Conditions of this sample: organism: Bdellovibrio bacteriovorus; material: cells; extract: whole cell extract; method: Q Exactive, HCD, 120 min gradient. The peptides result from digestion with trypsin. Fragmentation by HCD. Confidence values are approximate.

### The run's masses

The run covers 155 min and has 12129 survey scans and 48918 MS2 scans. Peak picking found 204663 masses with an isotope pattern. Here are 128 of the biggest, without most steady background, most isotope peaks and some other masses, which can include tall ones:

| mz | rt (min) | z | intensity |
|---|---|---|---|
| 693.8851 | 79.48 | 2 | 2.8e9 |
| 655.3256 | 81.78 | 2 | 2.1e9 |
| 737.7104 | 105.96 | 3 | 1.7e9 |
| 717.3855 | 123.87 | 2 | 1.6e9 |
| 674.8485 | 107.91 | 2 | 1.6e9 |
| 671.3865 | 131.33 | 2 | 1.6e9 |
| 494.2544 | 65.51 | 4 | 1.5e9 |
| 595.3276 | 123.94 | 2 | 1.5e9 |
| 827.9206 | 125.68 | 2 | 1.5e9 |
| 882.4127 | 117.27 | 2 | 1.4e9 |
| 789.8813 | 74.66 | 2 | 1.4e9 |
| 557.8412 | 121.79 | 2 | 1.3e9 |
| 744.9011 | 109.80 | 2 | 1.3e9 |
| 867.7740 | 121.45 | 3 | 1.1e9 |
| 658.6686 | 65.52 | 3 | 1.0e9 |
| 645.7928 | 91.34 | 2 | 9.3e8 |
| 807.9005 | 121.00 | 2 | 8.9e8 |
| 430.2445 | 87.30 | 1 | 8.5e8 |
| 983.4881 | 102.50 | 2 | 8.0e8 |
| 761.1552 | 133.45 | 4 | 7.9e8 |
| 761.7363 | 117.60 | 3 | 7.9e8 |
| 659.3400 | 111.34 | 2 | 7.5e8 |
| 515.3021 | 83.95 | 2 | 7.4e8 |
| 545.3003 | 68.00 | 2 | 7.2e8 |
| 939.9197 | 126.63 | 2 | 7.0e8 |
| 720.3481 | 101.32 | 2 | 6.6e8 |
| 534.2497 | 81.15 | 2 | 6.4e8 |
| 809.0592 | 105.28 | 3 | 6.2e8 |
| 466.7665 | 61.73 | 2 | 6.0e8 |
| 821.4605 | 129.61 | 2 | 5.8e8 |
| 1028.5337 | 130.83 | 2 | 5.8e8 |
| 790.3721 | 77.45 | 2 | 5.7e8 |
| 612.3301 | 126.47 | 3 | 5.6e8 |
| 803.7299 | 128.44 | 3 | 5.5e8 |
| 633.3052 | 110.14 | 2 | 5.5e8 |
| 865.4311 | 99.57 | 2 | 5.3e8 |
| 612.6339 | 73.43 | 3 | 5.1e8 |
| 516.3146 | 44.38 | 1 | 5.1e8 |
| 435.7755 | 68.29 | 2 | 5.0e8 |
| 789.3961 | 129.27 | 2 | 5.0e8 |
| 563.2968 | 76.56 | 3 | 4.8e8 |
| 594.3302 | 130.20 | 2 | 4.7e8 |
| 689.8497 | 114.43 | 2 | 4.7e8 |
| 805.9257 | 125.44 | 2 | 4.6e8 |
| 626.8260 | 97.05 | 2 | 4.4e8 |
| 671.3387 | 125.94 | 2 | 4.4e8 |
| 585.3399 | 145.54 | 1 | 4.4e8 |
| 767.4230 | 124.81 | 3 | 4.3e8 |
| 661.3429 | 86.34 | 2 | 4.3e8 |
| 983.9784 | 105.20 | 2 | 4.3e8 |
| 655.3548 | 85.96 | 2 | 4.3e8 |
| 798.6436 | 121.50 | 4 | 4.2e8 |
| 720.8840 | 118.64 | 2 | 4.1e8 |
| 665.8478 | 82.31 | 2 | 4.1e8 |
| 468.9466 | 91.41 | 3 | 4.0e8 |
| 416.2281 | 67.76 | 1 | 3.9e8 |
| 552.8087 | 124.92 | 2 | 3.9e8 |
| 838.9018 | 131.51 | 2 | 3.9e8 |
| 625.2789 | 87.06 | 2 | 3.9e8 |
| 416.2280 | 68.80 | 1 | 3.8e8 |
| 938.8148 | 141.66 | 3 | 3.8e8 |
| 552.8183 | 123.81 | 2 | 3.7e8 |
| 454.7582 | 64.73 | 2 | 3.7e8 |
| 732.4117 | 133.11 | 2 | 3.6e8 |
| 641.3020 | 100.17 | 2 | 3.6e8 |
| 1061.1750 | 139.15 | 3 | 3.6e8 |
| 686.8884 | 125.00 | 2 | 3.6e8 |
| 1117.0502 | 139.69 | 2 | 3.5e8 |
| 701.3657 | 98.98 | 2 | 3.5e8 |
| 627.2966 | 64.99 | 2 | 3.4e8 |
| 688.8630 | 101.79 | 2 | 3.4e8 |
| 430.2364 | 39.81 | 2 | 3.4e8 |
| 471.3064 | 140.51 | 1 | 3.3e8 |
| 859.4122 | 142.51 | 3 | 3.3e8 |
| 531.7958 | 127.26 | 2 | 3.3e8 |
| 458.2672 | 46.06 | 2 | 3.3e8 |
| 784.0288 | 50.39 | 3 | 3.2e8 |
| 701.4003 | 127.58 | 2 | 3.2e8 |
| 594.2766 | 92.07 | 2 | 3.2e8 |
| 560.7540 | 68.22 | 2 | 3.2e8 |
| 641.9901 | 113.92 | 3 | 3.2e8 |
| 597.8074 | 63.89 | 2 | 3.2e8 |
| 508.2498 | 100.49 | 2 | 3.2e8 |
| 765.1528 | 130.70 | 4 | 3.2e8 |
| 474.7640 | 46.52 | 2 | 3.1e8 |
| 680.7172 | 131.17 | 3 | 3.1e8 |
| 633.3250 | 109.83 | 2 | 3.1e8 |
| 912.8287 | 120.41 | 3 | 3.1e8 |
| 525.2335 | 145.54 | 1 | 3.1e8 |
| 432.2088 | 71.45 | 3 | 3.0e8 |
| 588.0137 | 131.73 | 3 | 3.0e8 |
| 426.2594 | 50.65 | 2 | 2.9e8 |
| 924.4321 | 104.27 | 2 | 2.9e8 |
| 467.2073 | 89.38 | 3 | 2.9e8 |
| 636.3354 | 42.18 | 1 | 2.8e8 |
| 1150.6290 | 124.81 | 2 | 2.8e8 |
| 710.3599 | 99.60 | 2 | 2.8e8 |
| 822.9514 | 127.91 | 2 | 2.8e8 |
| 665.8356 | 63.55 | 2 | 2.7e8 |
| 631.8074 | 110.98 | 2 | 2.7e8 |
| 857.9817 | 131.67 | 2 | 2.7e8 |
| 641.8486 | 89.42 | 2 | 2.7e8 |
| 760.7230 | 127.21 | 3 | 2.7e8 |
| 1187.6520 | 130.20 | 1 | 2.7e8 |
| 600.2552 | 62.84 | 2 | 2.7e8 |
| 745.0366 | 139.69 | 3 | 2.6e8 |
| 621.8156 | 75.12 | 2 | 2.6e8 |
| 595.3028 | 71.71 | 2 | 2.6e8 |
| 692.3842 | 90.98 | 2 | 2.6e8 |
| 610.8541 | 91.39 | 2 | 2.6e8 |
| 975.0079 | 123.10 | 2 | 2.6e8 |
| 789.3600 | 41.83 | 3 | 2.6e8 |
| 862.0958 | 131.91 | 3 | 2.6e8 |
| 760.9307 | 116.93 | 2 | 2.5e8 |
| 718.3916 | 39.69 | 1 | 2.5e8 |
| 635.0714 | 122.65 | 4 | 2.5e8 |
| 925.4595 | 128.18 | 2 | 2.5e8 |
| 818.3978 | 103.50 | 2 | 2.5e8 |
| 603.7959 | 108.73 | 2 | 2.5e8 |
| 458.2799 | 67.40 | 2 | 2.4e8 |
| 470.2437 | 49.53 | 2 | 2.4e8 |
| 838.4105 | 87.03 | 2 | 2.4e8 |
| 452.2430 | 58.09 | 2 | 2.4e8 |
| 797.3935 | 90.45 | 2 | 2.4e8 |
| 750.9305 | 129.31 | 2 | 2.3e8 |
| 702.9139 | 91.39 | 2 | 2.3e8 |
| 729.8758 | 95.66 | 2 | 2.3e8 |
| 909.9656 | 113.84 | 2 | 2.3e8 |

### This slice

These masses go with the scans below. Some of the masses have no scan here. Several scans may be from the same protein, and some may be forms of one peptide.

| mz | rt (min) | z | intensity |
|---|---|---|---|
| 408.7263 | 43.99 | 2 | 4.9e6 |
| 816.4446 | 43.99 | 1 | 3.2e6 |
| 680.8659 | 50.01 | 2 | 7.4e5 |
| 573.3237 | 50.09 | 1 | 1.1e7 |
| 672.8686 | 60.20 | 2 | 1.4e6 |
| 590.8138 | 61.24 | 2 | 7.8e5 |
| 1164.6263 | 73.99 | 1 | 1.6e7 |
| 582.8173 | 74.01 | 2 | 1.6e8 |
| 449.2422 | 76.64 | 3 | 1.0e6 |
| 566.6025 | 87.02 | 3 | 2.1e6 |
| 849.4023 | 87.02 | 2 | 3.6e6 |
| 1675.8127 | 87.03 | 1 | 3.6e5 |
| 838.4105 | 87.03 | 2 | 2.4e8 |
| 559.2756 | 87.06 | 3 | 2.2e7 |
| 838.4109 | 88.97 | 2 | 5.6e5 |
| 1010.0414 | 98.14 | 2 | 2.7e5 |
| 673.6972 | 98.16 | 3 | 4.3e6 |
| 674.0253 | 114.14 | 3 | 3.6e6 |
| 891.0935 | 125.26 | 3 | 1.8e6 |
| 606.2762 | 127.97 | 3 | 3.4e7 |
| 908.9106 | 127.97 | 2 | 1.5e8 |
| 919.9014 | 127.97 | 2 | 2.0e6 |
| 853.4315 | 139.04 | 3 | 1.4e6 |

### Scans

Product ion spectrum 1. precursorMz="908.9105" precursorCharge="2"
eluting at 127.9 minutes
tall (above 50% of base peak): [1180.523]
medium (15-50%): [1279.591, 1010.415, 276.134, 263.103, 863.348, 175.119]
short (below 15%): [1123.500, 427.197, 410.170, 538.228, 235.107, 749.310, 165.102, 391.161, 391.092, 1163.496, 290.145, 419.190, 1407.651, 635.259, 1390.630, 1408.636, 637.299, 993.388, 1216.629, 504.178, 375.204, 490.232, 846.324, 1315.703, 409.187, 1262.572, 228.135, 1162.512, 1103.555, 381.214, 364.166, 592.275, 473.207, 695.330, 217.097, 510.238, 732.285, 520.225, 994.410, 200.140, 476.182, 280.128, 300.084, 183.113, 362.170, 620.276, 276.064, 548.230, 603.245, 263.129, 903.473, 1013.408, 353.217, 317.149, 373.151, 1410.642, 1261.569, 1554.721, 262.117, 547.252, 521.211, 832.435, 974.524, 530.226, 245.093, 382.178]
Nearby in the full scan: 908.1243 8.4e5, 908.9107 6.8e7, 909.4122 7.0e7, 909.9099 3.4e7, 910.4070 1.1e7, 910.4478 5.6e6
Shortlist:
* FDFQVGLFNNSEEDR [99%]
Assigned peaks: y1 175.119 | internal QV-CO 200.140 | internal QV 228.135 | a2 235.107 | b2-H2O 245.093 | internal FN 262.117 | b2 263.103 | internal FQ 276.134 | y2 290.145 | internal FQV 375.204 | a3 382.178 | internal DFQ 391.161 | b3 410.170 | y3 419.190 | internal DFQV 490.232 | a4 510.238 | b4-H2O 520.225 | y4-H2O 530.226 | b4 538.228 | y4 548.230 | b5-NH3 620.276 | y5 635.259 | b5 637.299 | y12-H2O 2+ 695.330 | y6-NH3 732.285 | y6 749.310 | y7-NH3 846.324 | y7 863.348 | y8-NH3 993.388 | y8 1010.415 | y9 1123.500 | y10-H2O 1162.512 | y10-NH3 1163.496 | y10 1180.523 | y11-H2O 1261.569 | y11-NH3 1262.572 | y11 1279.591 | y12-NH3 1390.630 | y12 1407.651 | y13 1554.721

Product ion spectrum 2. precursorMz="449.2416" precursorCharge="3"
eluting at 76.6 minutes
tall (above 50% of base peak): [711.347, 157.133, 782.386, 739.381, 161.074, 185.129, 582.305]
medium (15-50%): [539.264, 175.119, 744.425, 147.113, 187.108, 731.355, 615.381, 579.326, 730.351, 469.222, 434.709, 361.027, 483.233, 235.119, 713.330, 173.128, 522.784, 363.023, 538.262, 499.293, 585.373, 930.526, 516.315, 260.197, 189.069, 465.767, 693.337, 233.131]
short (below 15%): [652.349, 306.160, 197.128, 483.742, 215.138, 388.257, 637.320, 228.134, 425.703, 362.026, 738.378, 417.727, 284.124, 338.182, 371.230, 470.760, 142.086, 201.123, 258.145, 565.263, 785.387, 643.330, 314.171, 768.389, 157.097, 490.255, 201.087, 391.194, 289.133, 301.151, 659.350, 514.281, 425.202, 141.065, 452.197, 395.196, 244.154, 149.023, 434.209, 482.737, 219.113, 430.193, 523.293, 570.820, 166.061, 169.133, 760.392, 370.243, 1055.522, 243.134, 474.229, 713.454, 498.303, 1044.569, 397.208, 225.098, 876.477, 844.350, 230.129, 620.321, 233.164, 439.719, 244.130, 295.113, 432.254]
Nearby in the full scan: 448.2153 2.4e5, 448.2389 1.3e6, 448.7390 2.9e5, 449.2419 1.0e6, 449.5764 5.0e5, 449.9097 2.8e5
Shortlist:
* GMLNK[+58.0055]EVQQLK [75%]
Assigned peaks: y1 147.113 | a2 161.074 | b2 189.069 | y2 260.197 | y3-H2O 370.243 | y3-NH3 371.230 | y3 388.257 | internal NK[+58.0055]E 430.193 | y7 2+ 465.767 | y4-H2O 498.303 | y4-NH3 499.293 | y4 516.315 | y8 2+ 522.784 | y9-NH3 2+ 570.820 | y9 2+ 579.326 | y5 615.381 | b6-H2O 713.330 | y6 744.425 | y7 930.526 | y8 1044.569

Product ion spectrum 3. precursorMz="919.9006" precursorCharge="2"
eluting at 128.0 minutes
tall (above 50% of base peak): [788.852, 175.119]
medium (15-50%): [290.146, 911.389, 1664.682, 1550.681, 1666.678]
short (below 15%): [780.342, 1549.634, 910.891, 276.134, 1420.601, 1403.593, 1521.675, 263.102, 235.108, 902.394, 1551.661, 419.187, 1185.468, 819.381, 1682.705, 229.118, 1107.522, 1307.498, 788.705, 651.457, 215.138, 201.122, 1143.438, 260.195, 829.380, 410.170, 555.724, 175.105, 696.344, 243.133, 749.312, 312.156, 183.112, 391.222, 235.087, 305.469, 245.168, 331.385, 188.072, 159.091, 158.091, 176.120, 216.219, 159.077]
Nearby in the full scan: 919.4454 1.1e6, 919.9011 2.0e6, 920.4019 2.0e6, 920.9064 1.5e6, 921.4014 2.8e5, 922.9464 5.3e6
Shortlist: unassigned

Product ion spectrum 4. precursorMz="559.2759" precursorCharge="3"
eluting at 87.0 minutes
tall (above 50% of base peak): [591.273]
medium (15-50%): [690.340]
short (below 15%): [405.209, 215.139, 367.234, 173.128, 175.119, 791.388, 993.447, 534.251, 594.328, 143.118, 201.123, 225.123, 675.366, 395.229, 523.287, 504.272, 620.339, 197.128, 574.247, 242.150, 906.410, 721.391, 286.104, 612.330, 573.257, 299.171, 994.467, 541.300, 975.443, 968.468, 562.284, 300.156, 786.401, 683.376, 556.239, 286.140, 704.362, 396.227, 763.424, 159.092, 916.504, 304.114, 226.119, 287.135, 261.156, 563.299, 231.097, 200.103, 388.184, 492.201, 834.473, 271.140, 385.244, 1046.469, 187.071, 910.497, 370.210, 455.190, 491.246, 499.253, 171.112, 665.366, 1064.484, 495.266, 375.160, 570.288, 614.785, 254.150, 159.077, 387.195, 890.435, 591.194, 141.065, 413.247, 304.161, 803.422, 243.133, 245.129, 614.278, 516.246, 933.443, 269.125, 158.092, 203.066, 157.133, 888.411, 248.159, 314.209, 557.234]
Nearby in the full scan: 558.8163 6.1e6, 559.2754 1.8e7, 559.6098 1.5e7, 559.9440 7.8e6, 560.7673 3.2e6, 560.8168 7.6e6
Shortlist:
* ELGIQAASDTVGETER [99%]
Assigned peaks: internal AS-H2O 141.065 | internal LG-CO 143.118 | y1-NH3 158.092 | internal AS 159.077 | internal LG 171.112 | internal TV-CO 173.128 | y1 175.119 | internal GE 187.071 | internal QA 200.103 | internal TV 201.123 | internal SD 203.066 | a2 215.139 | b2-H2O 225.123 | internal ET 231.097 | internal IQ 242.150 | b2 243.133 | internal QAA 271.140 | internal SDT-H2O 286.104 | internal VGE 286.140 | y2-NH3 287.135 | internal GIQ 299.171 | b3 300.156 | internal SDT 304.114 | y2 304.161 | internal GIQA 370.210 | y3-H2O 387.195 | y3-NH3 388.184 | b4-H2O 395.229 | y3 405.209 | y4-H2O 516.246 | b5-H2O 523.287 | y4 534.251 | b5 541.300 | y5-H2O 573.257 | y5-NH3 574.247 | y5 591.273 | b6-H2O 594.328 | b6 612.330 | b7-H2O 665.366 | b7 683.376 | y6 690.340 | y7 791.388 | y8-H2O 888.411 | y8 906.410 | b10-H2O 968.468 | y9-H2O 975.443 | y9 993.447 | y10-H2O 1046.469 | y10 1064.484

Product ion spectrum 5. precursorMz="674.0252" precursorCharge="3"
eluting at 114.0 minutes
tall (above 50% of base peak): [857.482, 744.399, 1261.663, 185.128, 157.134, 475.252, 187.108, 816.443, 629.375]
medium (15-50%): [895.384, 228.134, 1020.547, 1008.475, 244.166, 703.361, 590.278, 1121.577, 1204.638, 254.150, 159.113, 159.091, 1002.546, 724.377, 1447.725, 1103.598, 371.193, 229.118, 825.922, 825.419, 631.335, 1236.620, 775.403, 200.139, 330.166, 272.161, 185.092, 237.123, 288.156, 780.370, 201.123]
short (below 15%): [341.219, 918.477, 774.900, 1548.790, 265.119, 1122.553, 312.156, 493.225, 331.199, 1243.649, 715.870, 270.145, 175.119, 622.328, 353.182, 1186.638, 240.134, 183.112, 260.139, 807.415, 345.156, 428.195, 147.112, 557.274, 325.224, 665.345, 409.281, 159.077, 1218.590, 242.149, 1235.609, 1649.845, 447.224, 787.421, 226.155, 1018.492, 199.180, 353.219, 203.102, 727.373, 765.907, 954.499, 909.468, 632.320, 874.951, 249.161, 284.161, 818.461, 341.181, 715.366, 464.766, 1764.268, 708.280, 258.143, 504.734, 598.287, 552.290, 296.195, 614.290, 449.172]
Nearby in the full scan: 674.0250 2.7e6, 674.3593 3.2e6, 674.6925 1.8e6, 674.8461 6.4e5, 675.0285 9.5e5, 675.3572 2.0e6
Shortlist:
* IASVTTWGTTK[+58.0055]LLDGSSPK [75%]
Assigned peaks: y1 147.112 | a2 157.134 | internal AS 159.077 | imm. W 159.091 | internal SV-CO 159.113 | internal VT-H2O 183.112 | internal SP 185.092 | b2 185.128 | internal SV 187.108 | internal VT 201.123 | internal TT 203.102 | y2-H2O 226.155 | internal LD 229.118 | internal ASV-H2O 240.134 | y2 244.166 | b3-H2O 254.150 | internal ASV 258.143 | internal TK[+58.0055]-H2O 270.145 | b3 272.161 | internal TK[+58.0055] 288.156 | y3 331.199 | internal TWG 345.156 | b4-H2O 353.219 | y5 475.252 | y6 590.278 | y12-H2O 2+ 622.328 | y12 2+ 631.335 | y7 703.361 | y13-H2O 2+ 715.366 | y13-NH3 2+ 715.870 | y13 2+ 724.377 | y14 2+ 774.900 | y14 2+ 13C 775.403 | y8 816.443 | y15 2+ 825.419 | y15 2+ 13C 825.922 | y16 2+ 874.951 | y17-H2O 2+ 909.468 | y17 2+ 918.477 | y9 1002.546 | y10 1103.598 | y11-H2O 1186.638 | b11 1204.638 | y12-H2O 1243.649 | y12 1261.663 | y13 1447.725 | y14 1548.790 | y15 1649.845

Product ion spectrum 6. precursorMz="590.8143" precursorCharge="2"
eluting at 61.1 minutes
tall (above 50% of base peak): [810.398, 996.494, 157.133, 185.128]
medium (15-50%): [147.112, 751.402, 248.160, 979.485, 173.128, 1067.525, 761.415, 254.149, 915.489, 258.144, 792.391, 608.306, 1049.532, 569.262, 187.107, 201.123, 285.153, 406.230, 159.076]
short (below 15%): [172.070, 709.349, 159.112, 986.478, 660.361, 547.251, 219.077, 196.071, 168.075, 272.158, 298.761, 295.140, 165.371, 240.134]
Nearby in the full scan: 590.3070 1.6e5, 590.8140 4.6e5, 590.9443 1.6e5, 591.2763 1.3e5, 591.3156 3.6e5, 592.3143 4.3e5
Shortlist:
* IASVTTW[+15.9949]GTTK [90%]
Assigned peaks: y1 147.112 | a2 157.133 | internal AS 159.076 | internal SV-CO 159.112 | internal VT-CO 173.128 | b2 185.128 | internal SV 187.107 | internal VT 201.123 | internal ASV-H2O 240.134 | y2 248.160 | b3-H2O 254.149 | internal ASV 258.144 | b3 272.158 | y4 406.230 | y5 608.306 | y6 709.349 | y7-H2O 792.391 | y7 810.398 | y9-NH3 979.485 | y9 996.494 | y10-H2O 1049.532 | y10 1067.525

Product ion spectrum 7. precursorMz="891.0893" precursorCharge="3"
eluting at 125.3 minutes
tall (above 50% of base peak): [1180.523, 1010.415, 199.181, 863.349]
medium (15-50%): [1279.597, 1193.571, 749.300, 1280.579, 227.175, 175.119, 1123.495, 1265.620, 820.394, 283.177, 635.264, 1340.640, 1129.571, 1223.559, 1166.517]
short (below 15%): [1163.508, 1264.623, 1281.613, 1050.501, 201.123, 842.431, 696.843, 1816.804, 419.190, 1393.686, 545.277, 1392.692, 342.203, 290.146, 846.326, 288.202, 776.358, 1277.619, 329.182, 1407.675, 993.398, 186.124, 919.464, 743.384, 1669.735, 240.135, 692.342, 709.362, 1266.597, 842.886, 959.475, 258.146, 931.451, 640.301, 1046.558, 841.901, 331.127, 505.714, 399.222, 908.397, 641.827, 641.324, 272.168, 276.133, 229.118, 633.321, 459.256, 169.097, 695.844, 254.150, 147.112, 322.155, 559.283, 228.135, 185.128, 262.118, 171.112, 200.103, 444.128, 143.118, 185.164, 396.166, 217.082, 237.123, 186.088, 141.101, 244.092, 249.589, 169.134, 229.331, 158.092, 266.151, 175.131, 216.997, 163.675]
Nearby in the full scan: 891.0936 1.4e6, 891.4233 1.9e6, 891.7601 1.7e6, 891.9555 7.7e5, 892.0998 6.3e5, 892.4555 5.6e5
Against scan 1, this peptide measures about 854.44 Da heavier. Recurring here: that scan's y5, y6, y7, y8, y9, y10, y11 and y12. Shifted by that mass: that scan's b3 to 1264.623 (b11 here), b4 to 1392.692 (b12 here).
Shortlist:
* LLDGSSPK[+57.0215]FDFQVGLFNNSEEDR [70%]
Assigned peaks: internal GL-CO 143.118 | y1-NH3 158.092 | internal GL 171.112 | y1 175.119 | a2 199.181 | internal LD-CO 201.123 | internal SE 217.082 | b2 227.175 | internal QV 228.135 | internal LD 229.118 | internal FN 262.118 | internal FQ 276.133 | internal PK[+57.0215] 283.177 | y2 290.146 | internal NSE 331.127 | b3 342.203 | b4 399.222 | y3 419.190 | y8 2+ 505.714 | b10 2+ 559.283 | y5 635.264 | y11 2+ 640.301 | internal PK[+57.0215]FDF 692.342 | b12 2+ 696.843 | y6 749.300 | internal PK[+57.0215]FDFQ 820.394 | y7-NH3 846.326 | y7 863.349 | y8-NH3 993.398 | y8 1010.415 | y9 1123.495 | y10-NH3 1163.508 | y10 1180.523 | b11 1264.623 | b11 13C 1265.620 | y11 1279.597 | b12 1392.692 | b12 13C 1393.686 | y12 1407.675 | y14 1669.735 | y15 1816.804

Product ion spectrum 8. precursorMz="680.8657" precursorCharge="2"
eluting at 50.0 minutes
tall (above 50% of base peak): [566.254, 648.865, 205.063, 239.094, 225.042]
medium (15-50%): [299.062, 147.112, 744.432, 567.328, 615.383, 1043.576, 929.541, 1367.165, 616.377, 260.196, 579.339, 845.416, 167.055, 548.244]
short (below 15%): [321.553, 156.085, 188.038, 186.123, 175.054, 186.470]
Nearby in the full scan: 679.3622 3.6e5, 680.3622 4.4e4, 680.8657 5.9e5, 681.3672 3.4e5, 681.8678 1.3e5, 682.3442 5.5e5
Shortlist:
* GM[+15.9949]LNK[+57.0215]EVQQLK [75%]
Assigned peaks: y1 147.112 | b2 205.063 | y2 260.196 | y5 615.383 | precursor-CH4SO 2+ 648.865 | y6 744.432 | b7 845.416 | y7 929.541 | y8 1043.576

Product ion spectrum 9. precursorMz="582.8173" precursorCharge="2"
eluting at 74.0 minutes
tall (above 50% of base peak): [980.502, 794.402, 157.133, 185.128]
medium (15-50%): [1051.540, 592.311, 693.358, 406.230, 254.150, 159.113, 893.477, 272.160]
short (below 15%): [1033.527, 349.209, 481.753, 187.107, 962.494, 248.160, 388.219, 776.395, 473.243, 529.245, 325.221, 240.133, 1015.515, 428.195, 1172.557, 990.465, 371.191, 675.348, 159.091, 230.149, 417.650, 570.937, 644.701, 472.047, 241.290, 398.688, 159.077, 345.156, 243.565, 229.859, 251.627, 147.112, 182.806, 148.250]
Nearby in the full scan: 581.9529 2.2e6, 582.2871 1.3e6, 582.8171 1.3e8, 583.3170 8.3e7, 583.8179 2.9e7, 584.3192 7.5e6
Relative to scan 6, the neutral mass is about 15.99 Da lighter. Recurring here: scan 6's b2, b3, y1, y2 and y4. Shifted by that mass: that scan's y5 to 592.311, y6 to 693.358, y7 to 794.402, y9 to 980.502, y10 to 1051.540.
Shortlist:
* IASVTTWGTTK [99%]
Assigned peaks: y1 147.112 | a2 157.133 | internal AS 159.077 | imm. W 159.091 | internal SV-CO 159.113 | b2 185.128 | internal SV 187.107 | y2-H2O 230.149 | y2 248.160 | b3-H2O 254.150 | b3 272.160 | internal TWG 345.156 | y3 349.209 | y4-H2O 388.219 | y4 406.230 | y9-H2O 2+ 481.753 | y5 592.311 | y6-H2O 675.348 | y6 693.358 | y7-H2O 776.395 | y7 794.402 | y8 893.477 | y9-H2O 962.494 | y9 980.502 | y10-H2O 1033.527 | y10 1051.540

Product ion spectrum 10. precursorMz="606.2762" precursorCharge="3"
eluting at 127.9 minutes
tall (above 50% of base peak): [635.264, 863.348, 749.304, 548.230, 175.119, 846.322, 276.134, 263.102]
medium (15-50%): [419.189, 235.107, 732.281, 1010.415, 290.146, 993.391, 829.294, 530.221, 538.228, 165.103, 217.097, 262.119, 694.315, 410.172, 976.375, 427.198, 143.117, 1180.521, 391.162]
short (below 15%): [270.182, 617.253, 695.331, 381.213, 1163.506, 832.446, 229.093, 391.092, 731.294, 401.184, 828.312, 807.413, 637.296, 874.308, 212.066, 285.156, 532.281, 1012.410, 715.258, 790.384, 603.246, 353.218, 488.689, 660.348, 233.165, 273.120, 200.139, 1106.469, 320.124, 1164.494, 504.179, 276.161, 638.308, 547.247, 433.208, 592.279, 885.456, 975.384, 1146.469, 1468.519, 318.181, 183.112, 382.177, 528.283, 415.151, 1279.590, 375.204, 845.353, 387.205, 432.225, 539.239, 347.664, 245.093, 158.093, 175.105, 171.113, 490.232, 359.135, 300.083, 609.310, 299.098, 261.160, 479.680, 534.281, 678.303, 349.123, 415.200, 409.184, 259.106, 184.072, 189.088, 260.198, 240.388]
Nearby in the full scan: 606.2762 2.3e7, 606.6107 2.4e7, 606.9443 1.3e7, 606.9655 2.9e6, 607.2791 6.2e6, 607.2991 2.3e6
Same neutral mass as scan 1, at another charge and at about the same time. Shared peaks include that scan's y3, y4, y5, y6, y7, y8, y10 and y11.
Shortlist:
* FDFQVGLFNNSEEDR [99%]
Assigned peaks: internal GL-CO 143.117 | y1-NH3 158.093 | internal GL 171.113 | y1 175.119 | internal NN 229.093 | internal LF-CO 233.165 | a2 235.107 | b2-H2O 245.093 | internal LF 261.160 | internal FN 262.119 | b2 263.102 | internal VGL 270.182 | y2-NH3 273.120 | internal FQ 276.134 | internal QVG 285.156 | y2 290.146 | internal GLF 318.181 | internal FQV 375.204 | a3 382.177 | internal DFQ 391.162 | b3 410.172 | y3 419.189 | internal FQVG 432.225 | internal DFQV 490.232 | y4-H2O 530.221 | b4 538.228 | y4 548.230 | y5-H2O 617.253 | y5 635.264 | b5 637.296 | b6 694.315 | y6-H2O 731.294 | y6-NH3 732.281 | y6 749.304 | b7-NH3 790.384 | y7-NH3 846.322 | y7 863.348 | y8-NH3 993.391 | y8 1010.415 | y9-NH3 1106.469 | y10-NH3 1163.506 | y10 1180.521 | y11 1279.590
Another precursor seems to contribute: DC[+57.0215]DIVIEAATENIDLK (3+), giving y2 260.198 | b3 391.092 | b4 504.179 | b5 603.246 | y7 832.446

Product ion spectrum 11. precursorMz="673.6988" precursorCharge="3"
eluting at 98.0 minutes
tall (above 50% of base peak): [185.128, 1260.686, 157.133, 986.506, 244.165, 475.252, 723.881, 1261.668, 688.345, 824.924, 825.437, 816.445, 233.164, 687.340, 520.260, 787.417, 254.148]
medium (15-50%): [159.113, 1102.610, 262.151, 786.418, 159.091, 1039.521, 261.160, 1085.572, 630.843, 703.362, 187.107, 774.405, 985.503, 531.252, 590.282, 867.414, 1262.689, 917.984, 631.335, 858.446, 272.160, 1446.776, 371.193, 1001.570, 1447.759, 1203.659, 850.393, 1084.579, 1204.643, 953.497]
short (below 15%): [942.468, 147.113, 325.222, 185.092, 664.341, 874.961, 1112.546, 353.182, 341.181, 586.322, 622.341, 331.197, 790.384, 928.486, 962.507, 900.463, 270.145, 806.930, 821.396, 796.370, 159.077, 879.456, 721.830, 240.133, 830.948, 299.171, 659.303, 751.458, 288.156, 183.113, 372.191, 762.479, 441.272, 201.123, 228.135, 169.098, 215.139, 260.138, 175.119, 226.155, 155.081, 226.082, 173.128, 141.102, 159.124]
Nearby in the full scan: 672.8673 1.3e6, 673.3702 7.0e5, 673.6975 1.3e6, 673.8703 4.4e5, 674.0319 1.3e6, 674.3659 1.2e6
Relative to scan 9, the neutral mass is about 854.45 Da heavier. Recurring here: scan 9's b2, b3 and y1. Shifted by that mass: that scan's y2 to 1102.610 (y10 here), y4 to 1260.686 (y12 here).
Shortlist:
* IASVTTWGTTK[+57.0215]LLDGSSPK [90%]
Assigned peaks: y1 147.113 | a2 157.133 | internal AS 159.077 | imm. W 159.091 | internal SV-CO 159.113 | internal SV-H2O 169.098 | internal VT-CO 173.128 | internal VT-H2O 183.113 | internal SP 185.092 | b2 185.128 | internal SV 187.107 | internal VT 201.123 | y2-H2O 226.155 | y2 244.165 | b3-H2O 254.148 | internal SVT-H2O 270.145 | b3 272.160 | internal SVT 288.156 | y3 331.197 | y5 475.252 | y6 590.282 | y12 2+ 630.843 | y7 703.362 | y13 2+ 723.881 | y14 2+ 774.405 | y8 816.445 | y15 2+ 824.924 | b17-H2O 2+ 879.456 | y17 2+ 917.984 | b18-NH3 2+ 928.486 | y18 2+ 953.497 | y9 1001.570 | y10-NH3 1085.572 | y10 1102.610 | y12 1260.686

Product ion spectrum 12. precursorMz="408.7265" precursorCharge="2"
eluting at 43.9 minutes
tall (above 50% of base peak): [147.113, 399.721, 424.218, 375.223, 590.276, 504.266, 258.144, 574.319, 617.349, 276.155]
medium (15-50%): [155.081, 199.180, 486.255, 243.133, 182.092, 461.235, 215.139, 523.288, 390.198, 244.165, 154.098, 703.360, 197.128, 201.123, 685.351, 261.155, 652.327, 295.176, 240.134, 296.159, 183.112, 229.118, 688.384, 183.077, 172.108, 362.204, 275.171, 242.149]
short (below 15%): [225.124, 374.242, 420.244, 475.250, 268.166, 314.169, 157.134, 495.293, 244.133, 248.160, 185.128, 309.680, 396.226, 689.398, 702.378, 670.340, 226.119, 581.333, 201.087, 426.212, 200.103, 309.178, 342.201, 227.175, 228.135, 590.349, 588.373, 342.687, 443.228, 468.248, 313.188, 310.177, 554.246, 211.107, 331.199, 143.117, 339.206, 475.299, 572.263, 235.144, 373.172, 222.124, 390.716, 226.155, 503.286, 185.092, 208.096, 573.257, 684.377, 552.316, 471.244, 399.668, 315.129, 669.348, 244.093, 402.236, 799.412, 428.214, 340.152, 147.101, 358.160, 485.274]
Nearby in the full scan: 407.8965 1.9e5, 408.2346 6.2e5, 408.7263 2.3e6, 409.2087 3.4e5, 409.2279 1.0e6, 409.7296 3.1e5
Shortlist:
* QALEVEK [90%]
Assigned peaks: y1 147.113 | internal AL-CO 157.134 | a2 172.108 | b2-H2O 182.092 | b2-NH3 183.077 | internal AL 185.128 | b2 200.103 | internal EV-CO 201.123 | internal EV-H2O 211.107 | internal LE-CO 215.139 | internal LE-H2O 225.124 | internal EV 229.118 | internal LE 243.133 | y2-H2O 258.144 | y2 276.155 | b3-H2O 295.176 | b3-NH3 296.159 | y5 2+ 309.178 | b3 313.188 | internal ALE 314.169 | internal EVE-H2O 340.152 | internal EVE 358.160 | y3 375.223 | precursor-H2O 2+ 399.721 | b4-H2O 424.218 | internal LEVE 471.244 | y4-H2O 486.255 | y4 504.266 | b5-H2O 523.288 | y5 617.349 | b6-H2O 652.327 | b6 670.340 | y6 688.384
Another precursor seems to contribute: LLDGSSPK (2+), giving b2 227.175 | y2 244.165 | y3 331.199 | b3 342.201 | y5 475.250 | y6 590.276 | y7 703.360

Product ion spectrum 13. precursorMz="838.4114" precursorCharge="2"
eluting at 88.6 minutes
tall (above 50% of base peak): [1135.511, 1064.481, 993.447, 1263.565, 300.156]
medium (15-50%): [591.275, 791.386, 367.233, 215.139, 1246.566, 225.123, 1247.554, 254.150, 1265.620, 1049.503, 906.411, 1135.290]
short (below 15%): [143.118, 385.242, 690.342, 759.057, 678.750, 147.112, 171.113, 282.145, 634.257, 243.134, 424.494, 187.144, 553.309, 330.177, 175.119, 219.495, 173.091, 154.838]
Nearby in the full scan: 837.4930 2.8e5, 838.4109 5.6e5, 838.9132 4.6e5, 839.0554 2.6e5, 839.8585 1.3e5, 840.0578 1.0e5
The same neutral mass as scan 4, in a different charge state, but 2 min later. Recurring here: that scan's b3, y1, y5, y6, y7, y8, y9 and y10.
Shortlist:
* ELGIQAASDTVGETER [99%]
Assigned peaks: internal LG-CO 143.118 | internal LG 171.113 | y1 175.119 | a2 215.139 | b2-H2O 225.123 | b2 243.134 | b3-H2O 282.145 | b3 300.156 | y5 591.275 | y6 690.342 | y7 791.386 | y8 906.411 | y9 993.447 | y10 1064.481 | y11 1135.511 | y12-NH3 1246.566 | y12 1263.565

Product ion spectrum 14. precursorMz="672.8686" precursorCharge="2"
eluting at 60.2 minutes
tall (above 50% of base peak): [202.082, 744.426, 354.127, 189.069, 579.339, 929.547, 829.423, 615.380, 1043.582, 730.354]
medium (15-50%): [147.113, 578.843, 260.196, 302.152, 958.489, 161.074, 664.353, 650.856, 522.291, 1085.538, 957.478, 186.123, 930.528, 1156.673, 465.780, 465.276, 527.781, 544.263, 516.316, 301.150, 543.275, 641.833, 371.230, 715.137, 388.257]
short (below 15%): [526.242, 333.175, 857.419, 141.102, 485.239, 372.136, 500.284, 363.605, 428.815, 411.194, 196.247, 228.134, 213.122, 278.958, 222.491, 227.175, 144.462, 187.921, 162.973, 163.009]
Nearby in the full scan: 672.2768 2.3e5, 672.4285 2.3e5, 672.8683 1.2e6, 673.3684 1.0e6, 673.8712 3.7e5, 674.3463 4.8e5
Shortlist:
* GMLNK[+57.0215]EVQQLK [75%]
Assigned peaks: y1 147.113 | a2 161.074 | b2 189.069 | internal LN 228.134 | y2 260.196 | b3 302.152 | y3-NH3 371.230 | y3 388.257 | y7 2+ 465.276 | y7 2+ 13C 465.780 | y4 516.316 | y8 2+ 522.291 | b9 2+ 543.275 | y9 2+ 578.843 | y5 615.380 | precursor-NH3 2+ 664.353 | b6 730.354 | y6 744.426 | b7 829.423 | y7 929.547 | b8 957.478 | y8 1043.582 | b9 1085.538 | y9 1156.673

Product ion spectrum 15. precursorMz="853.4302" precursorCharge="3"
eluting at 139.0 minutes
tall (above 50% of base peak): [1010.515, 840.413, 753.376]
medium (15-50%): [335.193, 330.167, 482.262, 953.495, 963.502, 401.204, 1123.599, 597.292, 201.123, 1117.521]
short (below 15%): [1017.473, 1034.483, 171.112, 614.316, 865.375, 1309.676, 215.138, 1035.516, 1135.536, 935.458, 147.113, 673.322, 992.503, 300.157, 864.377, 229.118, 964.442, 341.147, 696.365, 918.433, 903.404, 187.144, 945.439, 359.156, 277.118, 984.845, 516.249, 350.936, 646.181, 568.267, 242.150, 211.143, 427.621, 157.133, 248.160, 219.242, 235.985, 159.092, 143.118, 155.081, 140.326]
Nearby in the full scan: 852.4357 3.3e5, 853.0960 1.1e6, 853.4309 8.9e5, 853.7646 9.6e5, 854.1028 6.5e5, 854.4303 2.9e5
Shortlist:
* ISFNASEN[+0.9840]VATLDALGLSGVDFSTK as its M+1 isotope [60%]
* ISFN[+0.9840]ASENVATLDALGLSGVDFSTK as its M+1 isotope [30%]
Assigned peaks for the leading candidate: internal VA-CO 143.118 | y1 147.113 | y3-H2O 2+ 159.092 | internal VA 171.112 | internal TL-CO 187.144 | b2 201.123 | internal TL 215.138 | internal LD 229.118 | internal ALG 242.150 | y2 248.160 | internal LDA 300.157 | internal TLD 330.167 | y3 335.193 | internal SGVD 359.156 | internal ATLD 401.204 | y4 482.262 | b5-NH3 516.249 | y5 597.292 | y6 696.365 | y7 753.376 | y8 840.413 | b8 864.377 | b8 13C 865.375 | b9-H2O 945.439 | y9 953.495 | y10-H2O 992.503 | y10 1010.515 | b10-NH3 1017.473 | b10 1034.483 | b11-H2O 1117.521 | y11 1123.599 | b11 1135.536 | y13 1309.676

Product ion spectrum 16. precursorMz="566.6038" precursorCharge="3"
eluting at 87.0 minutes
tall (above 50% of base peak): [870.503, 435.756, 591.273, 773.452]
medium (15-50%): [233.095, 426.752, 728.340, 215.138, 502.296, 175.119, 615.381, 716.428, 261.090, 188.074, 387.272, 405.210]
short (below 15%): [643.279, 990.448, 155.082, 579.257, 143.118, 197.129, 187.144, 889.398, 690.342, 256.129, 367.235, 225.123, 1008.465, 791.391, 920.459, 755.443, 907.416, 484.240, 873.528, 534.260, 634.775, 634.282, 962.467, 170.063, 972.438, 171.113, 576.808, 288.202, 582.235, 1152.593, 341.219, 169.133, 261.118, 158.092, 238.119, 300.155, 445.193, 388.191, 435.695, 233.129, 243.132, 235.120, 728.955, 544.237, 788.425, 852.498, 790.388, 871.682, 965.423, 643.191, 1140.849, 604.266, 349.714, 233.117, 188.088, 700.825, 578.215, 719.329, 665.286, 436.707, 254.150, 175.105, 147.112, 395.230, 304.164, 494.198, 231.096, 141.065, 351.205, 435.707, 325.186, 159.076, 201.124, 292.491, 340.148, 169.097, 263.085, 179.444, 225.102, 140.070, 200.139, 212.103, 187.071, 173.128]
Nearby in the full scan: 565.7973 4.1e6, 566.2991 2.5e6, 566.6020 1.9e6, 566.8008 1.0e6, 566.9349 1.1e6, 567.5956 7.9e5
Against scan 13, the neutral mass is about 21.98 Da heavier. Recurring here: that scan's b2, b3, y1, y5, y6 and y7.
Shortlist:
* ELGIQAASDTVGETER, carrying a sodium ion in place of a proton (+21.982 Da) at an undetermined site [90%]
Assigned peaks: y1-NH3 158.092 | y1 175.119 | a2 215.138 | b2-H2O 225.123 | b2 243.132 | b3 300.155 | y2 304.164 | b4-H2O 395.230 | y3 405.210 | y4 534.260 | y11 2+ 579.257 | y5 591.273 | y12-H2O 2+ 634.282 | y12-NH3 2+ 634.775 | y12 2+ 643.279 | y6 690.342 | y14-H2O 2+ 719.329 | y14 2+ 728.340 | y7 791.391 | b9-H2O 889.398 | b9 907.416 | b10-H2O 990.448 | b10 1008.465

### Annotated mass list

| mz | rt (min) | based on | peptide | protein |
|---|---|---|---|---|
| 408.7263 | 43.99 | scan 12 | QALEVEK | - |
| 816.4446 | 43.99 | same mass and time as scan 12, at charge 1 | QALEVEK | - |
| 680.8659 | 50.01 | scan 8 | GM[+15.9949]LNK[+57.0215]EVQQLK (uncertain) | fliC5, if the peptide is right |
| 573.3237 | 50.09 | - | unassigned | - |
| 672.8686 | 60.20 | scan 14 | GMLNK[+57.0215]EVQQLK (uncertain) | fliC5, if the peptide is right |
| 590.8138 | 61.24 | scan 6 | IASVTTW[+15.9949]GTTK | fliC5 |
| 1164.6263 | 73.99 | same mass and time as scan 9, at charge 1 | IASVTTWGTTK | fliC5 |
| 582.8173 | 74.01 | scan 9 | IASVTTWGTTK | fliC5 |
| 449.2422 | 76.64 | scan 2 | GMLNK[+58.0055]EVQQLK (uncertain) | fliC5, if the peptide is right |
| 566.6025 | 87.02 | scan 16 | ELGIQAASDTVGETER and a sodium ion in place of a proton (+21.982 Da), position not fixed by the fragments | fliC5 |
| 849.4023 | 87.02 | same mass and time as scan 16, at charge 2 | ELGIQAASDTVGETER + a sodium ion in place of a proton (+21.982 Da) (site open) | fliC5 |
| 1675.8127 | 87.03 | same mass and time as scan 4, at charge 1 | ELGIQAASDTVGETER | fliC5 |
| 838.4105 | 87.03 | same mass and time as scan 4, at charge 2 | ELGIQAASDTVGETER | fliC5 |
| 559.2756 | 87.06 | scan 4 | ELGIQAASDTVGETER | fliC5 |
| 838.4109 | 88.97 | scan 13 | ELGIQAASDTVGETER | fliC5 |
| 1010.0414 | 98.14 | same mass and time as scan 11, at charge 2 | IASVTTWGTTK[+57.0215]LLDGSSPK | fliC5 |
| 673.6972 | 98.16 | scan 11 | IASVTTWGTTK[+57.0215]LLDGSSPK | fliC5 |
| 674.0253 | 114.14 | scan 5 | IASVTTWGTTK[+58.0055]LLDGSSPK (uncertain) | fliC5, if the peptide is right |
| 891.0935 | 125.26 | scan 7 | LLDGSSPK[+57.0215]FDFQVGLFNNSEEDR (uncertain) | fliC5, if the peptide is right |
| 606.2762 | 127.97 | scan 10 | FDFQVGLFNNSEEDR | fliC5 |
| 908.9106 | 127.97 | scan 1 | FDFQVGLFNNSEEDR | fliC5 |
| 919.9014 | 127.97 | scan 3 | unassigned | - |
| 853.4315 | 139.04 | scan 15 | ISFNASEN[+0.9840]VATLDALGLSGVDFSTK as its M+1 isotope (uncertain) | fliC5 |

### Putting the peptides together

- Scans 1, 4, 6, 9, 10, 11, 13, 15 and 16: 5 peptides of Flagellin (fliC5, Q6H8R3). These scans cover residues 94-109 and 126-184 of its 277 residues. Scans 2, 5, 7, 8 and 14 may belong here too.